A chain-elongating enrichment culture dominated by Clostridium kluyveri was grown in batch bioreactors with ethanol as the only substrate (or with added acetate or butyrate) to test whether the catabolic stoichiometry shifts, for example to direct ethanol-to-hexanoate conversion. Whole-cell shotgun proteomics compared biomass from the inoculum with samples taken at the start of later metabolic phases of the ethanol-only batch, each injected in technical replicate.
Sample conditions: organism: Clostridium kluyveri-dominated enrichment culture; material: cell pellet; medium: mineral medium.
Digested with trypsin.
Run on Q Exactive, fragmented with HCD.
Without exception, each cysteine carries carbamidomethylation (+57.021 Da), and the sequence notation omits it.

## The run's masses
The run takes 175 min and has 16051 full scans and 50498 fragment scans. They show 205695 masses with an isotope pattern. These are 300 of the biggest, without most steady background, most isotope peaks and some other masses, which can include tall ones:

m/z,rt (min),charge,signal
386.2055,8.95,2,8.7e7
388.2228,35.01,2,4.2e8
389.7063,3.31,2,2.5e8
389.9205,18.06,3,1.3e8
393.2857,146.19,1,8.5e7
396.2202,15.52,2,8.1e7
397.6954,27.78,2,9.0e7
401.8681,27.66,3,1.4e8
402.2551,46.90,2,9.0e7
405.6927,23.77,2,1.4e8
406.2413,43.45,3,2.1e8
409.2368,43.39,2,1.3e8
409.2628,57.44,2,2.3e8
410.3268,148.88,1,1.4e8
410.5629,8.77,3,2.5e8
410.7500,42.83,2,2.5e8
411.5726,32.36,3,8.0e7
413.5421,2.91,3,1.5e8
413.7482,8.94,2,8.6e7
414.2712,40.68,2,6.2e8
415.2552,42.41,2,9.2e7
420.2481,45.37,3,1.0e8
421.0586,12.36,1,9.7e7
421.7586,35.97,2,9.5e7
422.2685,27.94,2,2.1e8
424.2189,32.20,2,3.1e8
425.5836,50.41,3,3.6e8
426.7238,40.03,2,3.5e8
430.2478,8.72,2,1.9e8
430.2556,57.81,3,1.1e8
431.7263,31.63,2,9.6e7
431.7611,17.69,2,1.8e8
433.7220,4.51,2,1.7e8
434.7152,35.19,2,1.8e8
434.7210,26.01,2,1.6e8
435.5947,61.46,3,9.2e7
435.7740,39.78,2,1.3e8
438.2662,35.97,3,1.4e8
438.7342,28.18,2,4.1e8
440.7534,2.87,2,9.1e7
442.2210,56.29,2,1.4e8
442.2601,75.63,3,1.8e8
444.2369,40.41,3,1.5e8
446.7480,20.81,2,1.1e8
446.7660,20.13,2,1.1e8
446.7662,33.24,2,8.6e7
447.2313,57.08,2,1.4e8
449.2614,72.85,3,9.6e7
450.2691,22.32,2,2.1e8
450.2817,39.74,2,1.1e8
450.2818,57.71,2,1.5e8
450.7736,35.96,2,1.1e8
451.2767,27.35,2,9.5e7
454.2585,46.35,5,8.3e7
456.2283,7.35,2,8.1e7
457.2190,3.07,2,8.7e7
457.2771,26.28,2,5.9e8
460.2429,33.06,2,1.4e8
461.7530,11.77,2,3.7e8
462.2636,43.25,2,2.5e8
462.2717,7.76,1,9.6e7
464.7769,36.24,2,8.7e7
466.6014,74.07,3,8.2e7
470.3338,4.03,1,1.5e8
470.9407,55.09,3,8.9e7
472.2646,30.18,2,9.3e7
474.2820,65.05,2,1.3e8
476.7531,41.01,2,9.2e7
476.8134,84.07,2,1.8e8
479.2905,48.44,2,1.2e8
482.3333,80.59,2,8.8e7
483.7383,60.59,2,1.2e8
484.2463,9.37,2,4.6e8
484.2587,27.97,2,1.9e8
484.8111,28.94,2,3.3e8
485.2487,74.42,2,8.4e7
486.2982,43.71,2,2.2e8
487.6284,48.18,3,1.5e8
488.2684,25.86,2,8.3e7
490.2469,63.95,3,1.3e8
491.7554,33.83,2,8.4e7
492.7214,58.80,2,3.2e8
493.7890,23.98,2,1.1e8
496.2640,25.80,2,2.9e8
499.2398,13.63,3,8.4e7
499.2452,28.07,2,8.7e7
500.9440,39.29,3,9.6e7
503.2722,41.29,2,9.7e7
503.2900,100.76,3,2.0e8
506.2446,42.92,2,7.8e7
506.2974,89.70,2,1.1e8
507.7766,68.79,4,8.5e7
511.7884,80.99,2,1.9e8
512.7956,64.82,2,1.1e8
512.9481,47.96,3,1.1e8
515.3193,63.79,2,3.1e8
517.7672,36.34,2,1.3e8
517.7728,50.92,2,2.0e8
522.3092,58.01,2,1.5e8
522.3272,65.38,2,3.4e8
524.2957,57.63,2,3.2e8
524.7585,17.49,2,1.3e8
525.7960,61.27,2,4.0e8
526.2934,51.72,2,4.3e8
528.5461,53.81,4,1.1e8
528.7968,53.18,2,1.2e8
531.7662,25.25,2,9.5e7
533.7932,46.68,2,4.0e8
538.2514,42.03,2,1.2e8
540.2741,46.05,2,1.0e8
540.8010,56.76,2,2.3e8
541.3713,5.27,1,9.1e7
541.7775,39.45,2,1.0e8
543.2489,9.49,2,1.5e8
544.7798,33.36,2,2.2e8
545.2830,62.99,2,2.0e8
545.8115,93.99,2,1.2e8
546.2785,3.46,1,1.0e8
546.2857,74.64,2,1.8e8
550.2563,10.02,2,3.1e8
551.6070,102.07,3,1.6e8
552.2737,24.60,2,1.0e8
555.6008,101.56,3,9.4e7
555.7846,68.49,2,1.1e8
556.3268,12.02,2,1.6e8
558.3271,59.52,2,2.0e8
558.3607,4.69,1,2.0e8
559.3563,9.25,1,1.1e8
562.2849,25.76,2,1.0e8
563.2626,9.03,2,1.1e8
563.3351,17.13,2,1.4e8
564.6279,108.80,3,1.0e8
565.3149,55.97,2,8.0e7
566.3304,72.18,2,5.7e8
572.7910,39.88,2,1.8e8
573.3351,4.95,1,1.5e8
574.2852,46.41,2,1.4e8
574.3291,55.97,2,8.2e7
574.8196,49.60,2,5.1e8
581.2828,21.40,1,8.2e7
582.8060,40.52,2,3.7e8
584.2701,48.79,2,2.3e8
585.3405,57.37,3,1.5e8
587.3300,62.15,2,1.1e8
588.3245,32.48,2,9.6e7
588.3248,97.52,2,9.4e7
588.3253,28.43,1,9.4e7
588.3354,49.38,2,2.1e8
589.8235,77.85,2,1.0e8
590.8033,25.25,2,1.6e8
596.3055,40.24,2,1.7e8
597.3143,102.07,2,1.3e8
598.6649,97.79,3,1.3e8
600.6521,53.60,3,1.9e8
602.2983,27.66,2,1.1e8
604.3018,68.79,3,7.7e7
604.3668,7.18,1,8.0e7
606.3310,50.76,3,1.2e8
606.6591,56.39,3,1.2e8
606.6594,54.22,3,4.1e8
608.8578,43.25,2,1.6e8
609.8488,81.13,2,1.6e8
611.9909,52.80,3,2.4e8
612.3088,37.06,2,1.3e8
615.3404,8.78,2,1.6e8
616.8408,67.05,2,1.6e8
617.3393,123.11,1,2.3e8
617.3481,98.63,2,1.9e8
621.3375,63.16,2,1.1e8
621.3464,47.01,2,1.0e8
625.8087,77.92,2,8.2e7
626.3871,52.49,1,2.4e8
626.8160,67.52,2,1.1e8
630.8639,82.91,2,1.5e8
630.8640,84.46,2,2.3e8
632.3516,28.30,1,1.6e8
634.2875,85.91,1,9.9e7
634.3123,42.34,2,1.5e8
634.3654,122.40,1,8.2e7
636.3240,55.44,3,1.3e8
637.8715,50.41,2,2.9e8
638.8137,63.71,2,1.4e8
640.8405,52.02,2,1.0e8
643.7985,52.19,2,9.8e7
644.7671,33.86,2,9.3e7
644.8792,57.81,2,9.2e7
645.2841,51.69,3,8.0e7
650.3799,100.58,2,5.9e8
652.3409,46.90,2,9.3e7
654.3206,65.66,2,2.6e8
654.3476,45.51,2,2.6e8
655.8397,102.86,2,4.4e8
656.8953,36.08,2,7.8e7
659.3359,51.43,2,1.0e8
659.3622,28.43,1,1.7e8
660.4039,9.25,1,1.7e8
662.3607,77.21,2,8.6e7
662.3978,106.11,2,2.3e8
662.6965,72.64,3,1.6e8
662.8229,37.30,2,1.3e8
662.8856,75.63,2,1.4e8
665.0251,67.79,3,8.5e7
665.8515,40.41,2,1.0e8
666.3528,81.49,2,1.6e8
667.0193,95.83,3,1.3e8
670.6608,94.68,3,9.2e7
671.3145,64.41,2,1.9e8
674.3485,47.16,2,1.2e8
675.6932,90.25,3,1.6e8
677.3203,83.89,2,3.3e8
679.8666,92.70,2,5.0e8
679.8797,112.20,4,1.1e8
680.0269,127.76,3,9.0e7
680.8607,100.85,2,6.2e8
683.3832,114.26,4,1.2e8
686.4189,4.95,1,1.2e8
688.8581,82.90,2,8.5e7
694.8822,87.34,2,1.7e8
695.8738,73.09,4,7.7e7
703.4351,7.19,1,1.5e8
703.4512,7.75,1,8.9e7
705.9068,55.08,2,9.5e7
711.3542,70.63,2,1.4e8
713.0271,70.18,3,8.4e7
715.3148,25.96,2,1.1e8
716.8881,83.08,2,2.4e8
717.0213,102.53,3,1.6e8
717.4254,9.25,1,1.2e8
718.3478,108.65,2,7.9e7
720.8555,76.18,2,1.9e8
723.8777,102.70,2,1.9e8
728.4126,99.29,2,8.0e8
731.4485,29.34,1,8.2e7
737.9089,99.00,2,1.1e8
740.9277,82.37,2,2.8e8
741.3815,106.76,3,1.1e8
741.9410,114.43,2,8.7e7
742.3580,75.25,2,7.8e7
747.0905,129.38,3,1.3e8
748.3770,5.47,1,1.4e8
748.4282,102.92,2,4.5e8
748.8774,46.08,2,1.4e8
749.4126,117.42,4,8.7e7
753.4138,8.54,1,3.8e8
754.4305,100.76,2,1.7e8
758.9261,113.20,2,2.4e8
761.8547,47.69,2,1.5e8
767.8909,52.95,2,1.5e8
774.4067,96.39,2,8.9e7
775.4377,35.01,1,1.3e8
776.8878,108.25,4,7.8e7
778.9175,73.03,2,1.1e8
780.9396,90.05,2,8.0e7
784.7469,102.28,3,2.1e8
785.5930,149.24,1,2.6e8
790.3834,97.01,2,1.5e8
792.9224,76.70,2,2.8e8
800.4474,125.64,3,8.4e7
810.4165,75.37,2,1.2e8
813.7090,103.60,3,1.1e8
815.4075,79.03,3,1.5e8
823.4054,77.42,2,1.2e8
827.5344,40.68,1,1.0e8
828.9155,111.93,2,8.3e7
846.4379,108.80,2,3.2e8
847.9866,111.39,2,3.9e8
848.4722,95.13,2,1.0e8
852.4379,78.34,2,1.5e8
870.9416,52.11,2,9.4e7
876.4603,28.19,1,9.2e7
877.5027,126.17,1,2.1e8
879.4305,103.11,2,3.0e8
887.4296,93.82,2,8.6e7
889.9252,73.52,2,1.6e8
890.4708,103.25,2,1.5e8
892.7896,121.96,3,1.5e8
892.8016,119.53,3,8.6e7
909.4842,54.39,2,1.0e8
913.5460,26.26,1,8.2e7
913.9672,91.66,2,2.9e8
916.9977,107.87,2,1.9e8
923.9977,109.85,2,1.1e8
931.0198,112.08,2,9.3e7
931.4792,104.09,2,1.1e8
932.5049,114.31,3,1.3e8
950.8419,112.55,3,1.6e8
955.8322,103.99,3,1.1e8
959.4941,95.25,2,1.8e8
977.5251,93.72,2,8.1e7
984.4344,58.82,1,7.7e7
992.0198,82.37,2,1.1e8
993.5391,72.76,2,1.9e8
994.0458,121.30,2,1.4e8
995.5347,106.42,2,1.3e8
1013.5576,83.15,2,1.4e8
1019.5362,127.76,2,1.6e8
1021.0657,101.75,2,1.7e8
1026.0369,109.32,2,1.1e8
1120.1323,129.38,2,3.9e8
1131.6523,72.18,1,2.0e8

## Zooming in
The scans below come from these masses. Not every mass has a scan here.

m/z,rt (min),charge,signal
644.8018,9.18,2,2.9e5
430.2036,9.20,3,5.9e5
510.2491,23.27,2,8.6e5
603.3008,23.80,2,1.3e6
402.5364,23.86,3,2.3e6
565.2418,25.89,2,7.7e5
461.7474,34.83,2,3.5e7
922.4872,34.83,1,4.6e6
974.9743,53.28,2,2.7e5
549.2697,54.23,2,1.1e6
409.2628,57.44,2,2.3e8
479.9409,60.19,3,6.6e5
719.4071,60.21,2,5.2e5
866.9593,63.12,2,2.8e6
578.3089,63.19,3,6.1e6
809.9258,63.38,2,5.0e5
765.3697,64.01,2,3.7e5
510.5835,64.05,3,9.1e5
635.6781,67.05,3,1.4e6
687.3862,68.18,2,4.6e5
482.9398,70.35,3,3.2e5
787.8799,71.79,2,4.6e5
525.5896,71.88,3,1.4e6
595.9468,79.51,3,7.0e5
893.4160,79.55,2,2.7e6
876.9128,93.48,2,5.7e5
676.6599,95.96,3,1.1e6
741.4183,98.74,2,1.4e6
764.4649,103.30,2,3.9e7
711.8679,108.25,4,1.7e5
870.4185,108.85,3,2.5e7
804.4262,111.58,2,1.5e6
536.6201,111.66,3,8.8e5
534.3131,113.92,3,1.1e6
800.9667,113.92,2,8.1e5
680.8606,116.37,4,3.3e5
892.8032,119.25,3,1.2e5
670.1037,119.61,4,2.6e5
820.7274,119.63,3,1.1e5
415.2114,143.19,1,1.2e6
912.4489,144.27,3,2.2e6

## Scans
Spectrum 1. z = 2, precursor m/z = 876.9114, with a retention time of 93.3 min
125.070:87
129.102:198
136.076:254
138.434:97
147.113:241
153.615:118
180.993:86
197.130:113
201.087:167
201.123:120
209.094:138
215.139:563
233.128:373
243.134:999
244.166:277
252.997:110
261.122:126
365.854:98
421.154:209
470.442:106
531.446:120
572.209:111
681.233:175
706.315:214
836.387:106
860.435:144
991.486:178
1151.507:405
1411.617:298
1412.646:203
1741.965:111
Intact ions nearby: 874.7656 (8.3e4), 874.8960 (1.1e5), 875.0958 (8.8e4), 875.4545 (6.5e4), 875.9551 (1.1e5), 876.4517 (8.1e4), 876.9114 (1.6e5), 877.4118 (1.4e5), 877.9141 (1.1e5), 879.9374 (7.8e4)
Peak annotations:
129.10,y1-H2O
136.08,imm(Y)
147.11,y1
197.13,internal VP
215.14,a2
233.13,internal PY-CO
243.13,b2
261.12,internal PY
421.15,internal PYC
681.23,internal PYCME
706.32,y11²⁺
860.44,y7
991.49,y8
1151.51,y9
1411.62,y11
Shortlist:
- IEVPYCMELNEEVK - 90%

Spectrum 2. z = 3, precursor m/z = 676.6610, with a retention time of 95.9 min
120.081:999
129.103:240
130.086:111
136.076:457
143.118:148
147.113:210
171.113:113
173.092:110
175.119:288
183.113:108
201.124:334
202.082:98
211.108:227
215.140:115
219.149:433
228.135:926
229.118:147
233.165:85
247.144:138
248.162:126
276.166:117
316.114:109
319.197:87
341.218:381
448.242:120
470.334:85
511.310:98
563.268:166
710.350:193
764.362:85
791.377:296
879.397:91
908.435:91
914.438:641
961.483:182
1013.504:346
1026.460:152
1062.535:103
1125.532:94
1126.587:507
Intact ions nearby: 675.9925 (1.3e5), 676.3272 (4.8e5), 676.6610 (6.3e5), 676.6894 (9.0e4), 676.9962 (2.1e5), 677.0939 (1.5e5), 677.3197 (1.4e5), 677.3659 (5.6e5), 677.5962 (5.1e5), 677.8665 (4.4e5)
Peak annotations:
120.08,imm(F)
129.10,y1-H2O
130.09,y1-NH3
147.11,y1
219.15,a2
247.14,b2
248.16,y2
316.11,internal DEA
319.20,y3
448.24,y4
563.27,y5
791.38,y7
961.48,y9
1062.54,y10
Shortlist:
- VFTGLTADCTGLDIDEATK as its M+1 isotope - 99%

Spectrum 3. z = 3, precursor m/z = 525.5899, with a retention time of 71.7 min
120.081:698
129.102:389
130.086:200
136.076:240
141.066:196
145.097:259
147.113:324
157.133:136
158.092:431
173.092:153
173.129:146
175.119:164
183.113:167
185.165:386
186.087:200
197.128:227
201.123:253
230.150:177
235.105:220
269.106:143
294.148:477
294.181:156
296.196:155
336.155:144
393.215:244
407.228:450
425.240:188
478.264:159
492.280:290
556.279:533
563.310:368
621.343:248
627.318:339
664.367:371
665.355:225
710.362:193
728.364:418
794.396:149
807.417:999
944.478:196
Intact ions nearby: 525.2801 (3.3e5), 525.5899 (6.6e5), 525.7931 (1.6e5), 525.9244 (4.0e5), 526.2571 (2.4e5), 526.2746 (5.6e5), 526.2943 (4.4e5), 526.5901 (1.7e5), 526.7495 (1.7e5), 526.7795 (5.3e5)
Peak annotations:
120.08,imm(F)
158.09,a2
175.12,y1
186.09,b2
710.36,y6
807.42,y7
944.48,y8
Shortlist:
- NAGASVMHPFGSIMR - 90%

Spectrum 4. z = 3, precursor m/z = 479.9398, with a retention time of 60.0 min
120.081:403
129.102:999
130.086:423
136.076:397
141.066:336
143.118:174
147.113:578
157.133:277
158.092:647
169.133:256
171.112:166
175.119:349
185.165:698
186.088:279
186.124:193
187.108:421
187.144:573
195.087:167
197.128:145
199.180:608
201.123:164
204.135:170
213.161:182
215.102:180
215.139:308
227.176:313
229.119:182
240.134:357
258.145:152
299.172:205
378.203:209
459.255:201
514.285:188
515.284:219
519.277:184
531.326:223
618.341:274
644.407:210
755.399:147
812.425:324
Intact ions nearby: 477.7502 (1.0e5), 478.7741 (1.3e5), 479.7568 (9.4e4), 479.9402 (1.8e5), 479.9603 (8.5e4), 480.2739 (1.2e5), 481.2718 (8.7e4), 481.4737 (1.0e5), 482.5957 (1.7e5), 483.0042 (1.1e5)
Peak annotations:
129.10,y1-H2O
130.09,y1-NH3
147.11,y1
158.09,a2
186.09,b2
186.12,y2-H2O
187.11,y2-NH3
204.14,y2
299.17,b3
378.20,y7²⁺
519.28,y5
618.34,y6
755.40,y7
812.43,y8
Shortlist:
- NALITIGHVEVSGK - 99%

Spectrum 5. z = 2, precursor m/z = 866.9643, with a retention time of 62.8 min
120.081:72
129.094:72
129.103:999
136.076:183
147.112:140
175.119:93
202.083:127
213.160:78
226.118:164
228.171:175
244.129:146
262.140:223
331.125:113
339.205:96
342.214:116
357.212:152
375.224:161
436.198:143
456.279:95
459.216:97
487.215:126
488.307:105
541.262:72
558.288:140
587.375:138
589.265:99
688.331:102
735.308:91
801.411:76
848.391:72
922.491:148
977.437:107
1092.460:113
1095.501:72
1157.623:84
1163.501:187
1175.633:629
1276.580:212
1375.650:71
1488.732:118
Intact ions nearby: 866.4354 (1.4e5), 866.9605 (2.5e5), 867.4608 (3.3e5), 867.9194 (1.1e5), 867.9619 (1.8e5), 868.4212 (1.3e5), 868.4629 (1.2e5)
Peak annotations:
129.10,y1-H2O
136.08,imm(Y)
147.11,y1
202.08,internal NS
213.16,internal VL
228.17,b2
244.13,y2-H2O
262.14,y2
331.13,internal NSE
342.21,b3
357.21,y3-H2O
375.22,y3
459.22,internal KNSE
488.31,y4
541.26,b5-NH3
558.29,b5
587.38,y5
589.27,internal PGVGYD
922.49,y8
1157.62,y11-H2O
1175.63,y11
1488.73,y14-NH3
Shortlist:
- VKNSEPGVGYDVLLDK - 75%

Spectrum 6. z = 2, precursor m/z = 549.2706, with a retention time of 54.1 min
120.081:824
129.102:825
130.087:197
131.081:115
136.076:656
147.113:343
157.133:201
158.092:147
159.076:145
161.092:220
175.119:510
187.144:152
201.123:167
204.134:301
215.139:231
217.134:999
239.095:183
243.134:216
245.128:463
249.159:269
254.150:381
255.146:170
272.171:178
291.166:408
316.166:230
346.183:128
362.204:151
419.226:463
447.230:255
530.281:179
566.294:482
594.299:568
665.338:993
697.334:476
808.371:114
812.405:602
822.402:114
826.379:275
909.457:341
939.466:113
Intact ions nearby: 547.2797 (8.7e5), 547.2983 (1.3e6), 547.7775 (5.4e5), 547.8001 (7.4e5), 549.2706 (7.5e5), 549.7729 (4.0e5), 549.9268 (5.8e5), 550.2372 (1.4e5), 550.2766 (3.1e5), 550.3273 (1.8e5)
Peak annotations:
120.08,imm(F)
158.09,y1-NH3
161.09,a2
175.12,y1
316.17,internal PFA
346.18,y3
447.23,y4
594.30,y5
665.34,y6
812.41,y7
909.46,y8
Shortlist:
- TSPFAFTGNR - 98%

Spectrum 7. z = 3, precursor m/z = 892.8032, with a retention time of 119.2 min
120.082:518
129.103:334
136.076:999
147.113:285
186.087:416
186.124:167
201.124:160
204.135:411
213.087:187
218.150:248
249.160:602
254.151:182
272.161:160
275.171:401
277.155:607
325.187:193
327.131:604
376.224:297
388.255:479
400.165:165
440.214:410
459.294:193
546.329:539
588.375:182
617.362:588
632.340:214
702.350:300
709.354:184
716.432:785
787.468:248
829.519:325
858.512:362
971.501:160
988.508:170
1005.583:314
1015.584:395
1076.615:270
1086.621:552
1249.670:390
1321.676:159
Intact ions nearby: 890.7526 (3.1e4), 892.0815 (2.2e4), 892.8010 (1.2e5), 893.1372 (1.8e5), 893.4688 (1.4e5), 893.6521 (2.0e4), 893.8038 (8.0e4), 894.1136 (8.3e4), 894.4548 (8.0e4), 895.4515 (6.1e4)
Peak annotations:
129.10,y1-H2O
136.08,imm(Y)
147.11,y1
186.09,internal AN
186.12,y2-H2O
204.14,y2
213.09,internal PD
249.16,a2
254.15,internal SAL-H2O
272.16,internal SAL
275.17,y3
277.16,b2
327.13,internal PDN
376.22,b3
388.26,y4
440.21,internal PDNL
459.29,y5
546.33,y6
617.36,y7
632.34,b6
702.35,b7-NH3
716.43,y8
829.52,y9
988.51,b10
1015.58,y11
1086.62,y12
1249.67,y13
Shortlist:
- LYVANASPATPDNLYADALVASALAGK - 99%

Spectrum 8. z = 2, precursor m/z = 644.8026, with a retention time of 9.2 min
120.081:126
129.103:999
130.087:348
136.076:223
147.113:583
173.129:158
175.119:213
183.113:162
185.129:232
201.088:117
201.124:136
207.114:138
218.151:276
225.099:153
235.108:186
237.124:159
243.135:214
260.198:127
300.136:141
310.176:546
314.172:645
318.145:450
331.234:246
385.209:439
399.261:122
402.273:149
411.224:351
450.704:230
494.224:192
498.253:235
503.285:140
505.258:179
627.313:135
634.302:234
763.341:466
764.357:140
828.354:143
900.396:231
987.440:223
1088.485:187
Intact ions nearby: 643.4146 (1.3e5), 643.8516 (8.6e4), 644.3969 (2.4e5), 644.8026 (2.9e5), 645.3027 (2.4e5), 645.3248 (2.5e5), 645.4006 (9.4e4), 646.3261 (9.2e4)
Peak annotations:
173.13,a2
175.12,y1
183.11,b2-H2O
201.12,b2
450.70,y7²⁺
494.22,y8²⁺
505.26,y4
634.30,y5
763.34,y6
900.40,y7
987.44,y8
1088.49,y9
Shortlist:
- VTTSHEEGCIR - 99%

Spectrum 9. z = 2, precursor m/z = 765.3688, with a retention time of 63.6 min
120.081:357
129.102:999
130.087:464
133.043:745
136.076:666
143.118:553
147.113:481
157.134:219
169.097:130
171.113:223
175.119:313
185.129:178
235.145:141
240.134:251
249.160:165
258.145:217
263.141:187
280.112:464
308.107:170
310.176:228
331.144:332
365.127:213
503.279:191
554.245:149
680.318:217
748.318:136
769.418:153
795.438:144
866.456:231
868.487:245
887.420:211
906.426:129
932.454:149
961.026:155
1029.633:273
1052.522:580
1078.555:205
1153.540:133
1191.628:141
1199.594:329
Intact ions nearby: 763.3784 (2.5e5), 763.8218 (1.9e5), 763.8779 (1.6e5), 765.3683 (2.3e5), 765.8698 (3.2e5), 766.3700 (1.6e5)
Peak annotations:
120.08,imm(F)
129.10,y1-H2O
130.09,y1-NH3
133.04,imm(C(cam))
136.08,imm(Y)
143.12,a2
147.11,y1
157.13,internal AL-CO
171.11,b2
185.13,internal AL
280.11,internal CF-CO
308.11,internal CF
310.18,y2
331.14,b3
365.13,internal CFG
554.25,y4
680.32,y11²⁺
866.46,y7
1052.52,y9
1199.59,y10
Shortlist:
- AVCFGEALKDEYK - 99%

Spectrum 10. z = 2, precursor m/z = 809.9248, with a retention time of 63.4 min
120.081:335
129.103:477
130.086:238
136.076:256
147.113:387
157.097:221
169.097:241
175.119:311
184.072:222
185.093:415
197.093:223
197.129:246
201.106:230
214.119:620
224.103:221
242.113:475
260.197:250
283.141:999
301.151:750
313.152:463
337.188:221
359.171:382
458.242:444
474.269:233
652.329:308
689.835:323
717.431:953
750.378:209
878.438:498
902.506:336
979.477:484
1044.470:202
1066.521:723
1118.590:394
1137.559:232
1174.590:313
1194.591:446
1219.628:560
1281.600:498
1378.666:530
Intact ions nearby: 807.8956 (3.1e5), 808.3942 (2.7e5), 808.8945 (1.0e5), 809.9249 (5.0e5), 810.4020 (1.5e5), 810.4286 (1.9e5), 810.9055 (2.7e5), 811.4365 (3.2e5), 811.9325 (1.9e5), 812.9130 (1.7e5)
Peak annotations:
120.08,imm(F)
129.10,y1-H2O
130.09,y1-NH3
147.11,y1
197.09,b2-NH3
214.12,b2
260.20,y2
283.14,b3-H2O
301.15,b3
359.17,internal PNF
458.24,internal PNFV
474.27,internal NFVI
717.43,y6
902.51,y8
1118.59,y10
1219.63,y11
Shortlist:
- VNSVTSEGQPNFVIK - 99%

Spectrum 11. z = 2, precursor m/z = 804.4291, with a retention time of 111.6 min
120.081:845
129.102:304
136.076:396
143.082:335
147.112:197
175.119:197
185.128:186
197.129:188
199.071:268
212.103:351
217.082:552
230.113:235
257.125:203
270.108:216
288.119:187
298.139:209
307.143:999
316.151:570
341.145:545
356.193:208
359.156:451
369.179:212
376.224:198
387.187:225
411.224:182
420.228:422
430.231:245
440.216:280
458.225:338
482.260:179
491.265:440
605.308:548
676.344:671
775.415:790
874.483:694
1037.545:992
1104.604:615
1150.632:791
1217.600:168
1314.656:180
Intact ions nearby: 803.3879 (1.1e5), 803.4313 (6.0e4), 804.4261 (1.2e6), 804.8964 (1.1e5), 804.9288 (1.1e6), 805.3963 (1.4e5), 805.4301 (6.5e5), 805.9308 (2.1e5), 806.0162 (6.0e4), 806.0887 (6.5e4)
Peak annotations:
129.10,y1-H2O
136.08,imm(Y)
143.08,b2
147.11,y1
185.13,internal AL
199.07,internal SE-H2O
212.10,b3-H2O
217.08,internal SE
230.11,b3
257.13,internal ANA
270.11,internal ASE-H2O
288.12,internal ASE
298.14,internal SEV-H2O
307.14,y2
316.15,internal SEV
341.15,b4-H2O
356.19,internal VANA
359.16,b4
376.22,internal VLY
387.19,internal ASEV
420.23,y3
430.23,a5
440.22,b5-H2O
458.23,b5
491.27,y4
605.31,y5
676.34,y6
775.42,y7
874.48,y8
1037.55,y9
1150.63,y10
Shortlist:
- AASEVLYVVANALCK - 99%

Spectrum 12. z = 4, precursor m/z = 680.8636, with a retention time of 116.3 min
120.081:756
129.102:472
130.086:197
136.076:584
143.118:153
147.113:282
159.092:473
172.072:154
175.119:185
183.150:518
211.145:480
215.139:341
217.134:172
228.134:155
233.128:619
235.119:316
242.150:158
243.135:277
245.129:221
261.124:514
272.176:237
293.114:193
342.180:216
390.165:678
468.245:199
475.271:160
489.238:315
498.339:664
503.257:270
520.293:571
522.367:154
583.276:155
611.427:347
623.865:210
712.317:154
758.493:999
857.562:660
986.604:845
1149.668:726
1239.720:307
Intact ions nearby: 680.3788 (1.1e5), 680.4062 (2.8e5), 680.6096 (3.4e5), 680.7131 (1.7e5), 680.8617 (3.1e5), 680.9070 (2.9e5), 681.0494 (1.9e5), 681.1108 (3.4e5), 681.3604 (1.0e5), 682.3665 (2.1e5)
Peak annotations:
120.08,imm(F)
129.10,y1-H2O
130.09,y1-NH3
136.08,imm(Y)
147.11,y1
242.15,internal IAG
342.18,internal PFP
468.25,y4
520.29,b4
583.28,y5
712.32,y6
Shortlist:
- KFPFPIAGNVIPHIDTFLEN[+0.9840]GYTK as its M+1 isotope - 60%

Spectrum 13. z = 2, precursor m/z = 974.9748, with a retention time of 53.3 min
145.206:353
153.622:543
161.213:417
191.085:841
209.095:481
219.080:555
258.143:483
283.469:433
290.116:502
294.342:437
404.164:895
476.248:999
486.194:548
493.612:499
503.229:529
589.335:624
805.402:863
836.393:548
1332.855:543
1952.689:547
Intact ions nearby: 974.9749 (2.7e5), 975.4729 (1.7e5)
Peak annotations:
191.09,a2
219.08,b2
258.14,y2-NH3
290.12,b3
404.16,b4
476.25,y4
486.19,b5-NH3
503.23,b5
589.34,y5
805.40,y7
Shortlist:
- SMANVQNSAQISEINSQK - 90%

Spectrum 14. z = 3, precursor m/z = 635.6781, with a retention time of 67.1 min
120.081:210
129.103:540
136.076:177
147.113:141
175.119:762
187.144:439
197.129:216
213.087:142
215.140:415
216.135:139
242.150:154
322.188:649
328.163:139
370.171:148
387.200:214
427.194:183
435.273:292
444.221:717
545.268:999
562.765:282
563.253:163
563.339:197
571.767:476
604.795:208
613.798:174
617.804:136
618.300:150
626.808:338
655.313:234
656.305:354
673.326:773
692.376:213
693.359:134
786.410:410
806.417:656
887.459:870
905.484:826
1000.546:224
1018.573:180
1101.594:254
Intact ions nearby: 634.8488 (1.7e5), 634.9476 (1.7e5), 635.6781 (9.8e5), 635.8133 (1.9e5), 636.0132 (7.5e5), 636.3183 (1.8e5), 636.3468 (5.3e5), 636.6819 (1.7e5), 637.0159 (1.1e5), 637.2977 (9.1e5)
Peak annotations:
175.12,y1
187.14,internal LT-CO
197.13,internal LT-H2O
213.09,internal PD
215.14,internal LT
242.15,internal IQ
322.19,b3
328.16,y6-H2O²⁺
370.17,y3-NH3
387.20,y3
427.19,y4-NH3
435.27,b4
444.22,y4
545.27,y5
655.31,y6-H2O
656.31,y6-NH3
673.33,y6
692.38,b6
786.41,y7
806.42,b7
887.46,y8
905.48,b8
1000.55,y9
1018.57,b9
Shortlist:
- IAHIQENVLTIQTGPDR - 99%

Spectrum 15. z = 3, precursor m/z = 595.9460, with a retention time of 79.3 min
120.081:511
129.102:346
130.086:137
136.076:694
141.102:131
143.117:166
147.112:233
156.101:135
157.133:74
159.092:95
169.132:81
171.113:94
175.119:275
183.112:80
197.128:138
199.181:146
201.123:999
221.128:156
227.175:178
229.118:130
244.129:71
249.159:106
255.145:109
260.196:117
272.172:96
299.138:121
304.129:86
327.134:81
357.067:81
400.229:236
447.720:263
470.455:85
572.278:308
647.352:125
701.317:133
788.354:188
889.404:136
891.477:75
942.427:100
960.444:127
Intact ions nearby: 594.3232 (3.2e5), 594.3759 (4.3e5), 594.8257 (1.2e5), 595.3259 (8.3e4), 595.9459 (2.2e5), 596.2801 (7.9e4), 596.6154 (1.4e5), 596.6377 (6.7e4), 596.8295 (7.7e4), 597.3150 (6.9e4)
Peak annotations:
136.08,imm(Y)
143.12,internal IG-CO
171.11,internal IG
175.12,y1
201.12,a2
229.12,b2
255.15,y2-NH3
272.17,y2
299.14,internal YY-CO
327.13,internal YY
400.23,y3
572.28,y5
701.32,y6
788.35,y7
889.40,y8
942.43,y9-H2O
960.44,y9
Shortlist:
- DIGTYYLATSEGDQPR - 99%

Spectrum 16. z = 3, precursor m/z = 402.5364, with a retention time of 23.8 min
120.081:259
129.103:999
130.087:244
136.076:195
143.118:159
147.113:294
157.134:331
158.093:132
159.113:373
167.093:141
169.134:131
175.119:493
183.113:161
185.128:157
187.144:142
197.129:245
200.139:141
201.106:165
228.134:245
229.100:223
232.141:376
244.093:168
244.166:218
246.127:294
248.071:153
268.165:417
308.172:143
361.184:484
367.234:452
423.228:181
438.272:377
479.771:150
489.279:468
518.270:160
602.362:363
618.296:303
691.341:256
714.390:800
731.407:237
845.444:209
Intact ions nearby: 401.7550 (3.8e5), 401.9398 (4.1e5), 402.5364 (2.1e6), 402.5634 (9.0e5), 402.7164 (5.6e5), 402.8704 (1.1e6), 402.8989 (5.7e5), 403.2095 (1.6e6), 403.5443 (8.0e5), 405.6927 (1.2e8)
Peak annotations:
158.09,y1-NH3
175.12,y1
232.14,y2
248.07,b2
361.18,y3
423.23,y7²⁺
479.77,y8²⁺
489.28,y4
602.36,y5
731.41,y6
845.44,y7
Shortlist:
- SCLNELKEGR - 99%

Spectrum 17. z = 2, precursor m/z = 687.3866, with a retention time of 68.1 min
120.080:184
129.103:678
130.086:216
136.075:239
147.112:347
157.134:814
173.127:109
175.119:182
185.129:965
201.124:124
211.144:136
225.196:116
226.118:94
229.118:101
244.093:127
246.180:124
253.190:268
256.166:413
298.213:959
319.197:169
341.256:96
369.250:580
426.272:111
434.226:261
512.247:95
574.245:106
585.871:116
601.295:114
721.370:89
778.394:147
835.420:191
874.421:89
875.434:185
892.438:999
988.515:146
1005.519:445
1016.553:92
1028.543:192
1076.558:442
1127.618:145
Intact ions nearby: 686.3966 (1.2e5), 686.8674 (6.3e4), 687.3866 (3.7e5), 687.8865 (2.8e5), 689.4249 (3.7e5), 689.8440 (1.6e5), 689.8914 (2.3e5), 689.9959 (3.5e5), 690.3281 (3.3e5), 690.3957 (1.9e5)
Peak annotations:
129.10,y1-H2O
130.09,y1-NH3
147.11,y1
157.13,a2
173.13,internal SI-CO
185.13,b2
201.12,internal SI
229.12,internal ID
298.21,b3
319.20,y3
341.26,a4
369.25,b4
434.23,y4
721.37,y7
778.39,y8
835.42,y9
874.42,y10-H2O
892.44,y10
1005.52,y11
1076.56,y12
Shortlist:
- ALIALGGGSSIDATK - 99%

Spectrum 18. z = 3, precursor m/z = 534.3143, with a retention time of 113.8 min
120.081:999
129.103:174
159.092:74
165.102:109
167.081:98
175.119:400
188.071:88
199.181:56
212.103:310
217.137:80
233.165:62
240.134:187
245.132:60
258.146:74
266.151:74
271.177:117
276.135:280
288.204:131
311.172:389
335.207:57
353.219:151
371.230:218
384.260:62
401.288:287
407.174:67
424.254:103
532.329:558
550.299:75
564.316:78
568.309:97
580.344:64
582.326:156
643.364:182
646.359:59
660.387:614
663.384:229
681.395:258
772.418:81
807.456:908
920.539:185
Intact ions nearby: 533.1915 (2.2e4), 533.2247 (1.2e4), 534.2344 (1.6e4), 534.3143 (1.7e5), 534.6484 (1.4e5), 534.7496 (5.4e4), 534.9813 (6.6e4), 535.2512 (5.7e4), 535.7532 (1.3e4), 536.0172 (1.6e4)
Peak annotations:
120.08,imm(F)
175.12,y1
212.10,internal PN
217.14,internal ML-CO
240.13,b2-H2O
245.13,internal ML
258.15,b2
271.18,y2-NH3
276.14,internal FQ
288.20,y2
311.17,internal PNV
353.22,b3-H2O
371.23,b3
384.26,y3-NH3
401.29,y3
407.17,internal FQM
424.25,internal IPNV
532.33,y4
564.32,b5-H2O
582.33,b5
643.36,y5-NH3
660.39,y5
663.38,b6-H2O
681.40,b6
807.46,y6
920.54,y7
Shortlist:
- EKIPNVLFQMLLR - 99%

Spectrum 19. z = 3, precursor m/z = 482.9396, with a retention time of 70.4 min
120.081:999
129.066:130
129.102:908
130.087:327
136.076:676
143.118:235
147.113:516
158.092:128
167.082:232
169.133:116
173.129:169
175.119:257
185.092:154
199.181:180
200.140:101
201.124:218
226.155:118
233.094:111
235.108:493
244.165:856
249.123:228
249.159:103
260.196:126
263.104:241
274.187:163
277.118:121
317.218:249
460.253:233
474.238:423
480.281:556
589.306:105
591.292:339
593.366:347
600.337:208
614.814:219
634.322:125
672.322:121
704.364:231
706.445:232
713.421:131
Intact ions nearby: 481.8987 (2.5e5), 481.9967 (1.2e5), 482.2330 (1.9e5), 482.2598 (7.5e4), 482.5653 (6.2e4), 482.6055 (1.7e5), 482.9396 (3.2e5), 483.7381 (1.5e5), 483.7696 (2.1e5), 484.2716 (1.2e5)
Peak annotations:
120.08,imm(F)
129.10,y1-H2O
130.09,y1-NH3
147.11,y1
226.16,y2-H2O
244.17,y2
480.28,b9²⁺
600.34,y5
634.32,b6
713.42,y6
Shortlist:
- SKFGVDVILQDPK as its M+1 isotope - 99%

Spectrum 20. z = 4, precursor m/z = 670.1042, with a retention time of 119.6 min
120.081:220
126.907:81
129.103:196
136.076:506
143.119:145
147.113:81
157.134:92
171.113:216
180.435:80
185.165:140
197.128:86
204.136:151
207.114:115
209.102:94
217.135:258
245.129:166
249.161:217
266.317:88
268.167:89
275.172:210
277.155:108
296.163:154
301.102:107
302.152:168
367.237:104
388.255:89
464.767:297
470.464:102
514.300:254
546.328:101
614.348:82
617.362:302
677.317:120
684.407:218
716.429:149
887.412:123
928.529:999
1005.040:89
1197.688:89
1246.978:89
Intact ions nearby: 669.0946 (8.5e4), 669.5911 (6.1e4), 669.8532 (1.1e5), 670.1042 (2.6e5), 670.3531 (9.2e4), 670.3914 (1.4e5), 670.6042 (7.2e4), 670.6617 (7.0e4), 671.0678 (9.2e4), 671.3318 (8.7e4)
Peak annotations:
129.10,y1-H2O
136.08,imm(Y)
147.11,y1
204.14,y2
249.16,a2
275.17,y3
277.16,b2
388.26,y4
546.33,y6
617.36,y7
716.43,y8
Shortlist:
- LYVANASPATPDNLYADALVASALAGK as its M+1 isotope - 85%

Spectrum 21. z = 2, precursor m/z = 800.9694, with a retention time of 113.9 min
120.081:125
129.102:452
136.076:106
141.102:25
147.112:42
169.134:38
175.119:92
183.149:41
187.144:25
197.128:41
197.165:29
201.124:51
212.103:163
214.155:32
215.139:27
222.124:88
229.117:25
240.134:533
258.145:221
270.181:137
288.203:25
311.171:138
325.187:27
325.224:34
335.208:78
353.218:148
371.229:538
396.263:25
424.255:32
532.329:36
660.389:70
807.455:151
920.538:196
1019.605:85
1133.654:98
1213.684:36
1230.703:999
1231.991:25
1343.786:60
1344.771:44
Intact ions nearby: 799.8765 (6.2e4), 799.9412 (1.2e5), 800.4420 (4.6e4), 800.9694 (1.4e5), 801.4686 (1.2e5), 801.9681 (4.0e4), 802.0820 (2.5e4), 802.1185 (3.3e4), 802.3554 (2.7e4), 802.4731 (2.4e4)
Same neutral mass as scan 18, in a different charge state and at about the same time. Shared peaks include scan 18's b2, b3, y1, y2, y4, y5, y6 and y7.
Peak annotations:
120.08,imm(F)
175.12,y1
212.10,internal PN
240.13,b2-H2O
258.15,b2
288.20,y2
311.17,internal PNV
325.19,internal IPN
353.22,b3-H2O
371.23,b3
424.26,internal IPNV
532.33,y4
660.39,y5
807.46,y6
920.54,y7
1019.61,y8
1133.65,y9
1213.68,y10-NH3
1230.70,y10
1343.79,y11
Shortlist:
- EKIPNVLFQMLLR - 99%

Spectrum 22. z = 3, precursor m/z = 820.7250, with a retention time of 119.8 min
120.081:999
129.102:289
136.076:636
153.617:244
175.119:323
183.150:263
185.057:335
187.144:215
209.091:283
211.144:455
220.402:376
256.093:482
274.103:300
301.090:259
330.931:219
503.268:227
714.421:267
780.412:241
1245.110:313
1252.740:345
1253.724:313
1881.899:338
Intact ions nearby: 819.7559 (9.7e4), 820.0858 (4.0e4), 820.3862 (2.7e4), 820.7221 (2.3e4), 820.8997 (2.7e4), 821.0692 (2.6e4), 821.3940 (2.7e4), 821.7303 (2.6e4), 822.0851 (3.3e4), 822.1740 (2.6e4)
Peak annotations: no ion series assigned
Shortlist: unassigned

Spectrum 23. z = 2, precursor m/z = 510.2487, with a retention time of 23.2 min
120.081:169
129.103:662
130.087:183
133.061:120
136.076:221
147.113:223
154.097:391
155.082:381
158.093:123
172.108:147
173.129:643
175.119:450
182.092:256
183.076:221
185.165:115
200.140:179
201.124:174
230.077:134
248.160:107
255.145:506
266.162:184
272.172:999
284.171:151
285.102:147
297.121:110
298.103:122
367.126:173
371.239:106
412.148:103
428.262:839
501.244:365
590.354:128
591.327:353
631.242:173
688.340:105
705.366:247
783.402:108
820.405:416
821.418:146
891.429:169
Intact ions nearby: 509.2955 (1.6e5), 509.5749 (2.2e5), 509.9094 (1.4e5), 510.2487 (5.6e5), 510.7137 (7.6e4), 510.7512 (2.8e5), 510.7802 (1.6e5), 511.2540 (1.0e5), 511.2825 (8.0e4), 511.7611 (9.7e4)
Peak annotations:
136.08,imm(Y)
158.09,y1-NH3
172.11,a2
175.12,y1
182.09,b2-H2O
183.08,b2-NH3
230.08,internal DN
255.15,y2-NH3
272.17,y2
297.12,b3-H2O
298.10,b3-NH3
371.24,y3
412.15,b4-NH3
428.26,y4
501.24,parent-H2O²⁺
591.33,y5
631.24,b6-H2O
688.34,y6-NH3
705.37,y6
820.41,y7
891.43,y8
Shortlist:
- QADNYGVPR - 99%

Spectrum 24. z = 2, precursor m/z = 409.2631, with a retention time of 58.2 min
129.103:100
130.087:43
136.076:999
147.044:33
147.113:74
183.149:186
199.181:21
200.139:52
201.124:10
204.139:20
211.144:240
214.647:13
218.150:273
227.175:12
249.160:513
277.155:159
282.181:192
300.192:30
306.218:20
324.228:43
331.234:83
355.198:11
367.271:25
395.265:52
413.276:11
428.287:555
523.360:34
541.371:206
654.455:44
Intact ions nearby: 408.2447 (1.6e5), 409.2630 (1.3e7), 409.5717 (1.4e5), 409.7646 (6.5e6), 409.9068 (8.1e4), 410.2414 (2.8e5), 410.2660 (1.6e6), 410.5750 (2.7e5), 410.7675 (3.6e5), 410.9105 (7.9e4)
Peak annotations: no ion series assigned
Shortlist: unassigned

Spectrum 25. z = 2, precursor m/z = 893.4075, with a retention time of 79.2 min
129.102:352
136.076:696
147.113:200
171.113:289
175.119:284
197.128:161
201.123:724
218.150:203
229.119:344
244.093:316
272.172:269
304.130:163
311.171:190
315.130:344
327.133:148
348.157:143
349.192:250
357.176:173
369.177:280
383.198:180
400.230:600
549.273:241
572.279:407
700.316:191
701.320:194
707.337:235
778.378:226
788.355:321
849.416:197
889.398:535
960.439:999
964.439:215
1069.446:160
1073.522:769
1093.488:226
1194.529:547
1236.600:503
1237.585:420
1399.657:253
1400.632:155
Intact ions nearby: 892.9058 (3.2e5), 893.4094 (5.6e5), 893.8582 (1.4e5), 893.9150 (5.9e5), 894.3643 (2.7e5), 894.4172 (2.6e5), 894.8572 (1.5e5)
The same neutral mass as scan 15, in a different charge state and at about the same time. Shared peaks include scan 15's y1, y2, y3, y5, y6, y7, y8 and y9.
Peak annotations:
136.08,imm(Y)
171.11,internal IG
175.12,y1
201.12,a2
229.12,b2
244.09,internal DQ
272.17,y2
327.13,internal YY
369.18,b4-H2O
400.23,y3
572.28,y5
701.32,y6
788.36,y7
889.40,y8
960.44,y9
1073.52,y10
1236.60,y11
1399.66,y12
Shortlist:
- DIGTYYLATSEGDQPR - 90%

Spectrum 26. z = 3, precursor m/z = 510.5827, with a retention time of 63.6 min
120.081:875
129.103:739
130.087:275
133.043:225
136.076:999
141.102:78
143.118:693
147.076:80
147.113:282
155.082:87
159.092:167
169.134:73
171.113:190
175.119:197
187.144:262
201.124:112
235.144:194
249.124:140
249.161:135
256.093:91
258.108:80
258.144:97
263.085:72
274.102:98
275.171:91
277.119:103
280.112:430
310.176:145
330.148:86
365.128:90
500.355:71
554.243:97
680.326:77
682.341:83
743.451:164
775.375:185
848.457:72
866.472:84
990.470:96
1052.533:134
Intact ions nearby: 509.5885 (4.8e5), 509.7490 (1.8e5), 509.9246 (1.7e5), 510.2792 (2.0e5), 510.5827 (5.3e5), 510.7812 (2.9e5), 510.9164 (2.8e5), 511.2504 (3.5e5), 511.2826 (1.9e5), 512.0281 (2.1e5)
The same neutral mass as scan 9, in a different charge state and at about the same time. Recurring here: scan 9's b2, y1, y2, y4, y7, y9 and y11²⁺.
Peak annotations:
120.08,imm(F)
129.10,y1-H2O
130.09,y1-NH3
133.04,imm(C(cam))
136.08,imm(Y)
143.12,a2
147.08,y2-NH3²⁺
147.11,y1
171.11,b2
258.11,internal GEA
310.18,y2
365.13,internal CFG
554.24,y4
680.33,y11²⁺
682.34,y5
848.46,y7-H2O
866.47,y7
1052.53,y9
Shortlist:
- AVCFGEALKDEYK - 99%

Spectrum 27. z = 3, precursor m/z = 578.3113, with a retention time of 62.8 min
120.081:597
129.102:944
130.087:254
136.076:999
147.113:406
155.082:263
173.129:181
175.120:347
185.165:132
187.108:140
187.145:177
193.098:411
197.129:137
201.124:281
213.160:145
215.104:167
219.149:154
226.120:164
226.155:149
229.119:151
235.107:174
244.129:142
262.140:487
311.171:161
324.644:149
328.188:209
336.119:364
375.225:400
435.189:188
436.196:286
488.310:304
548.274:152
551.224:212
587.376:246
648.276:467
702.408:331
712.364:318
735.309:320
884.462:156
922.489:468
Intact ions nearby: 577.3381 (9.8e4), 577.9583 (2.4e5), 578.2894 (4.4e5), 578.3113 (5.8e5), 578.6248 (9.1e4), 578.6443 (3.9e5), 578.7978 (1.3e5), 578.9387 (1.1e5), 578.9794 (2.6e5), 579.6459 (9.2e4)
Peak annotations:
129.10,y1-H2O
130.09,y1-NH3
136.08,imm(Y)
147.11,y1
244.13,y2-H2O
262.14,y2
311.17,internal PGVG
328.19,internal DVL
336.12,internal GYD
375.23,y3
435.19,internal VGYD
488.31,y4
587.38,y5
702.41,y6
712.36,b7
922.49,y8
Shortlist:
- VKNSEPGVGYDVLLDK - 75%

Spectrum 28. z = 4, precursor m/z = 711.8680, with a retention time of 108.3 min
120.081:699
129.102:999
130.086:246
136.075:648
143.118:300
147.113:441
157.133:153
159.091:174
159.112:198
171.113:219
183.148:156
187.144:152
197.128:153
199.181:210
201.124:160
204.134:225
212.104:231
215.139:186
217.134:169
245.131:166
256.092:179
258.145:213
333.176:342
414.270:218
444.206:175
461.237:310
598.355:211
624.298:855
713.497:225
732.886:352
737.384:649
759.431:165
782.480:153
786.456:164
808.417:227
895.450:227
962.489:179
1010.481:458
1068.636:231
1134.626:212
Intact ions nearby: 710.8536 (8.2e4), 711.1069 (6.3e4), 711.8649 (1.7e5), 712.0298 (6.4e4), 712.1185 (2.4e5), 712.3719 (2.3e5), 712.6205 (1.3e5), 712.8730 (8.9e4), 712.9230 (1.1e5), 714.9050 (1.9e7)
Peak annotations:
120.08,b3-H2O²⁺
129.10,y1-H2O
130.09,y1-NH3
136.08,imm(Y)
143.12,internal GL-CO
147.11,y1
171.11,internal GL
187.14,internal IT-CO
197.13,internal IT-H2O
201.12,internal IS
215.14,internal IT
258.15,y2-H2O
333.18,y3
444.21,y4-NH3
461.24,y4
598.36,b6
624.30,y5
732.89,b14²⁺
737.38,y6
782.48,b8
808.42,y7
895.45,y8
1010.48,y9
Shortlist:
- KAGLDIIAITDHDTISGIDSALYQGEK - 90%

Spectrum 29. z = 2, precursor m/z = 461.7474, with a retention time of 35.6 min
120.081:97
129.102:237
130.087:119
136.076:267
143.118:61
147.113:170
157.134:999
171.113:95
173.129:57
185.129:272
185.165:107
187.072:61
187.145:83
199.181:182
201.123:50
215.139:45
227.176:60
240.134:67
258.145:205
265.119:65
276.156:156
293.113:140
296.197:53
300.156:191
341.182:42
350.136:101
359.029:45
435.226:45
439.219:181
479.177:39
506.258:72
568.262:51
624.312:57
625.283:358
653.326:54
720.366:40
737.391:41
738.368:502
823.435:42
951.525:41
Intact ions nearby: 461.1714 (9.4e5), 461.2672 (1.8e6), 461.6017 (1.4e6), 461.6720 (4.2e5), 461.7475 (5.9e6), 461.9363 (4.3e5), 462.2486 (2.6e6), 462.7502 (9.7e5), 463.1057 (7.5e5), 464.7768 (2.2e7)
Peak annotations:
129.10,y1-H2O
130.09,y1-NH3
136.08,imm(Y)
143.12,internal LG-CO
147.11,y1
157.13,a2
171.11,internal LG
185.13,b2
187.07,internal GE
199.18,internal IL-CO
227.18,internal IL
258.15,y2-H2O
265.12,internal EY-CO
276.16,y2
293.11,internal EY
300.16,internal LGE
350.14,internal GEY
439.22,y3
479.18,internal GEYE
568.26,y4
625.28,y5
738.37,y6
Shortlist:
- AILGEYEK - 99%

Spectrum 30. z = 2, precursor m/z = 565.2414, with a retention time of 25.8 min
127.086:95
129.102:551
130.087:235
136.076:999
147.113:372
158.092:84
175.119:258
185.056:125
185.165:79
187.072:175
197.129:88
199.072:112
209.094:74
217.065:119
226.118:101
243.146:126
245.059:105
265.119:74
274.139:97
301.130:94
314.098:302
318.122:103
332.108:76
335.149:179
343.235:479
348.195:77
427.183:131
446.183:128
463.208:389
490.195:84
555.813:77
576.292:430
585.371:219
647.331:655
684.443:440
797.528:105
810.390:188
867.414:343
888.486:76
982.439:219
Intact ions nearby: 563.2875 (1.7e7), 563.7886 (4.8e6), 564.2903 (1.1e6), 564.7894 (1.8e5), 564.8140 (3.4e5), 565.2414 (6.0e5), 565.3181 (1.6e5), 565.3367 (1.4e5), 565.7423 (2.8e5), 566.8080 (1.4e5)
Peak annotations:
136.08,imm(Y)
158.09,y1-NH3
175.12,y1
199.07,b2-CH4SO
245.06,b2-H2O
318.12,y2-NH3
335.15,y2
446.18,y3-NH3
463.21,y3
490.20,b5-CH4SO
576.29,y4
647.33,y5
810.39,y6
867.41,y7
982.44,y8
Shortlist:
- M[+15.9949]N[+0.9840]GYAIQCR - 99%

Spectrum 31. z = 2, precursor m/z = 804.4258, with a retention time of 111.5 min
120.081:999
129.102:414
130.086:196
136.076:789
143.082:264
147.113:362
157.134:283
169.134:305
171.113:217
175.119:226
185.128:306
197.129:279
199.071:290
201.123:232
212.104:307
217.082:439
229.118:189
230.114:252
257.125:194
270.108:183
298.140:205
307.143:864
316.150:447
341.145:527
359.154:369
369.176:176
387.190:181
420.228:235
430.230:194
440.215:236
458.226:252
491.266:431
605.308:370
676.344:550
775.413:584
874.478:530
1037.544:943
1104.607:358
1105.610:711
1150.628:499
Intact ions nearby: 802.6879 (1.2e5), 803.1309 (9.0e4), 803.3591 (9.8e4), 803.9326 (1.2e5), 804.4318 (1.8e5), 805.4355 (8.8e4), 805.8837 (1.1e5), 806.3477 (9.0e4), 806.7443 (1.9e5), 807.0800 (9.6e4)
The same precursor as scan 11 and at about the same time. Recurring here: scan 11's y3, y4, y5, y6, y7, y8, y9 and y10.
Peak annotations:
129.10,y1-H2O
130.09,y1-NH3
136.08,imm(Y)
143.08,b2
147.11,y1
157.13,internal AL-CO
171.11,internal VA
185.13,internal AL
199.07,internal SE-H2O
201.12,internal EV-CO
212.10,b3-H2O
217.08,internal SE
229.12,internal EV
230.11,b3
257.13,internal ANA
298.14,internal SEV-H2O
307.14,y2
316.15,internal SEV
341.15,b4-H2O
359.15,b4
387.19,internal ASEV
420.23,y3
430.23,a5
440.22,b5-H2O
458.23,b5
491.27,y4
605.31,y5
676.34,y6
775.41,y7
874.48,y8
1037.54,y9
1150.63,y10
Shortlist:
- AASEVLYVVANALCK - 99%

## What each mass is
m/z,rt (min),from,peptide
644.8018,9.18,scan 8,VTTSHEEGCIR
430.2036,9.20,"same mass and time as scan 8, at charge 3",VTTSHEEGCIR
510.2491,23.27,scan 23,QADNYGVPR
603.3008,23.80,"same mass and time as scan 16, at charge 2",SCLNELKEGR
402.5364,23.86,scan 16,SCLNELKEGR
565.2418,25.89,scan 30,M[+15.9949]N[+0.9840]GYAIQCR
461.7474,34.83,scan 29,AILGEYEK
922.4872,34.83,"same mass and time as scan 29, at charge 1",AILGEYEK
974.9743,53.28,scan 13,SMANVQNSAQISEINSQK
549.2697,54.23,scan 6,TSPFAFTGNR
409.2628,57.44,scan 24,unassigned
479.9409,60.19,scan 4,NALITIGHVEVSGK
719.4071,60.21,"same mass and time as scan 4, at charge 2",NALITIGHVEVSGK
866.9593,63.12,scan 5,VKNSEPGVGYDVLLDK (uncertain)
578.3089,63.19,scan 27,VKNSEPGVGYDVLLDK (uncertain)
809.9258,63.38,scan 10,VNSVTSEGQPNFVIK
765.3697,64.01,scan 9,AVCFGEALKDEYK
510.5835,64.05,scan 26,AVCFGEALKDEYK
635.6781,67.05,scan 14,IAHIQENVLTIQTGPDR
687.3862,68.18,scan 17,ALIALGGGSSIDATK
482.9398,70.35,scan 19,SKFGVDVILQDPK as its M+1 isotope
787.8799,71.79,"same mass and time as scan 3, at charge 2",NAGASVMHPFGSIMR
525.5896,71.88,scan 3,NAGASVMHPFGSIMR
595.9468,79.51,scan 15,DIGTYYLATSEGDQPR
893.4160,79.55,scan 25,DIGTYYLATSEGDQPR
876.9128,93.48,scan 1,IEVPYCMELNEEVK
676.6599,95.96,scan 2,VFTGLTADCTGLDIDEATK as its M+1 isotope
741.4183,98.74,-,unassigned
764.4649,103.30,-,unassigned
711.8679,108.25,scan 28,KAGLDIIAITDHDTISGIDSALYQGEK
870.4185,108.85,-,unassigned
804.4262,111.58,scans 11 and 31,AASEVLYVVANALCK
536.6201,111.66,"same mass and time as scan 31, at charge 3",AASEVLYVVANALCK
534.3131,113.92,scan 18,EKIPNVLFQMLLR
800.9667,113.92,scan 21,EKIPNVLFQMLLR
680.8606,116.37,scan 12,KFPFPIAGNVIPHIDTFLEN[+0.9840]GYTK as its M+1 isotope (uncertain)
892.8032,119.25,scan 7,LYVANASPATPDNLYADALVASALAGK
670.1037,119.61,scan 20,LYVANASPATPDNLYADALVASALAGK as its M+1 isotope
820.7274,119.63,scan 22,unassigned
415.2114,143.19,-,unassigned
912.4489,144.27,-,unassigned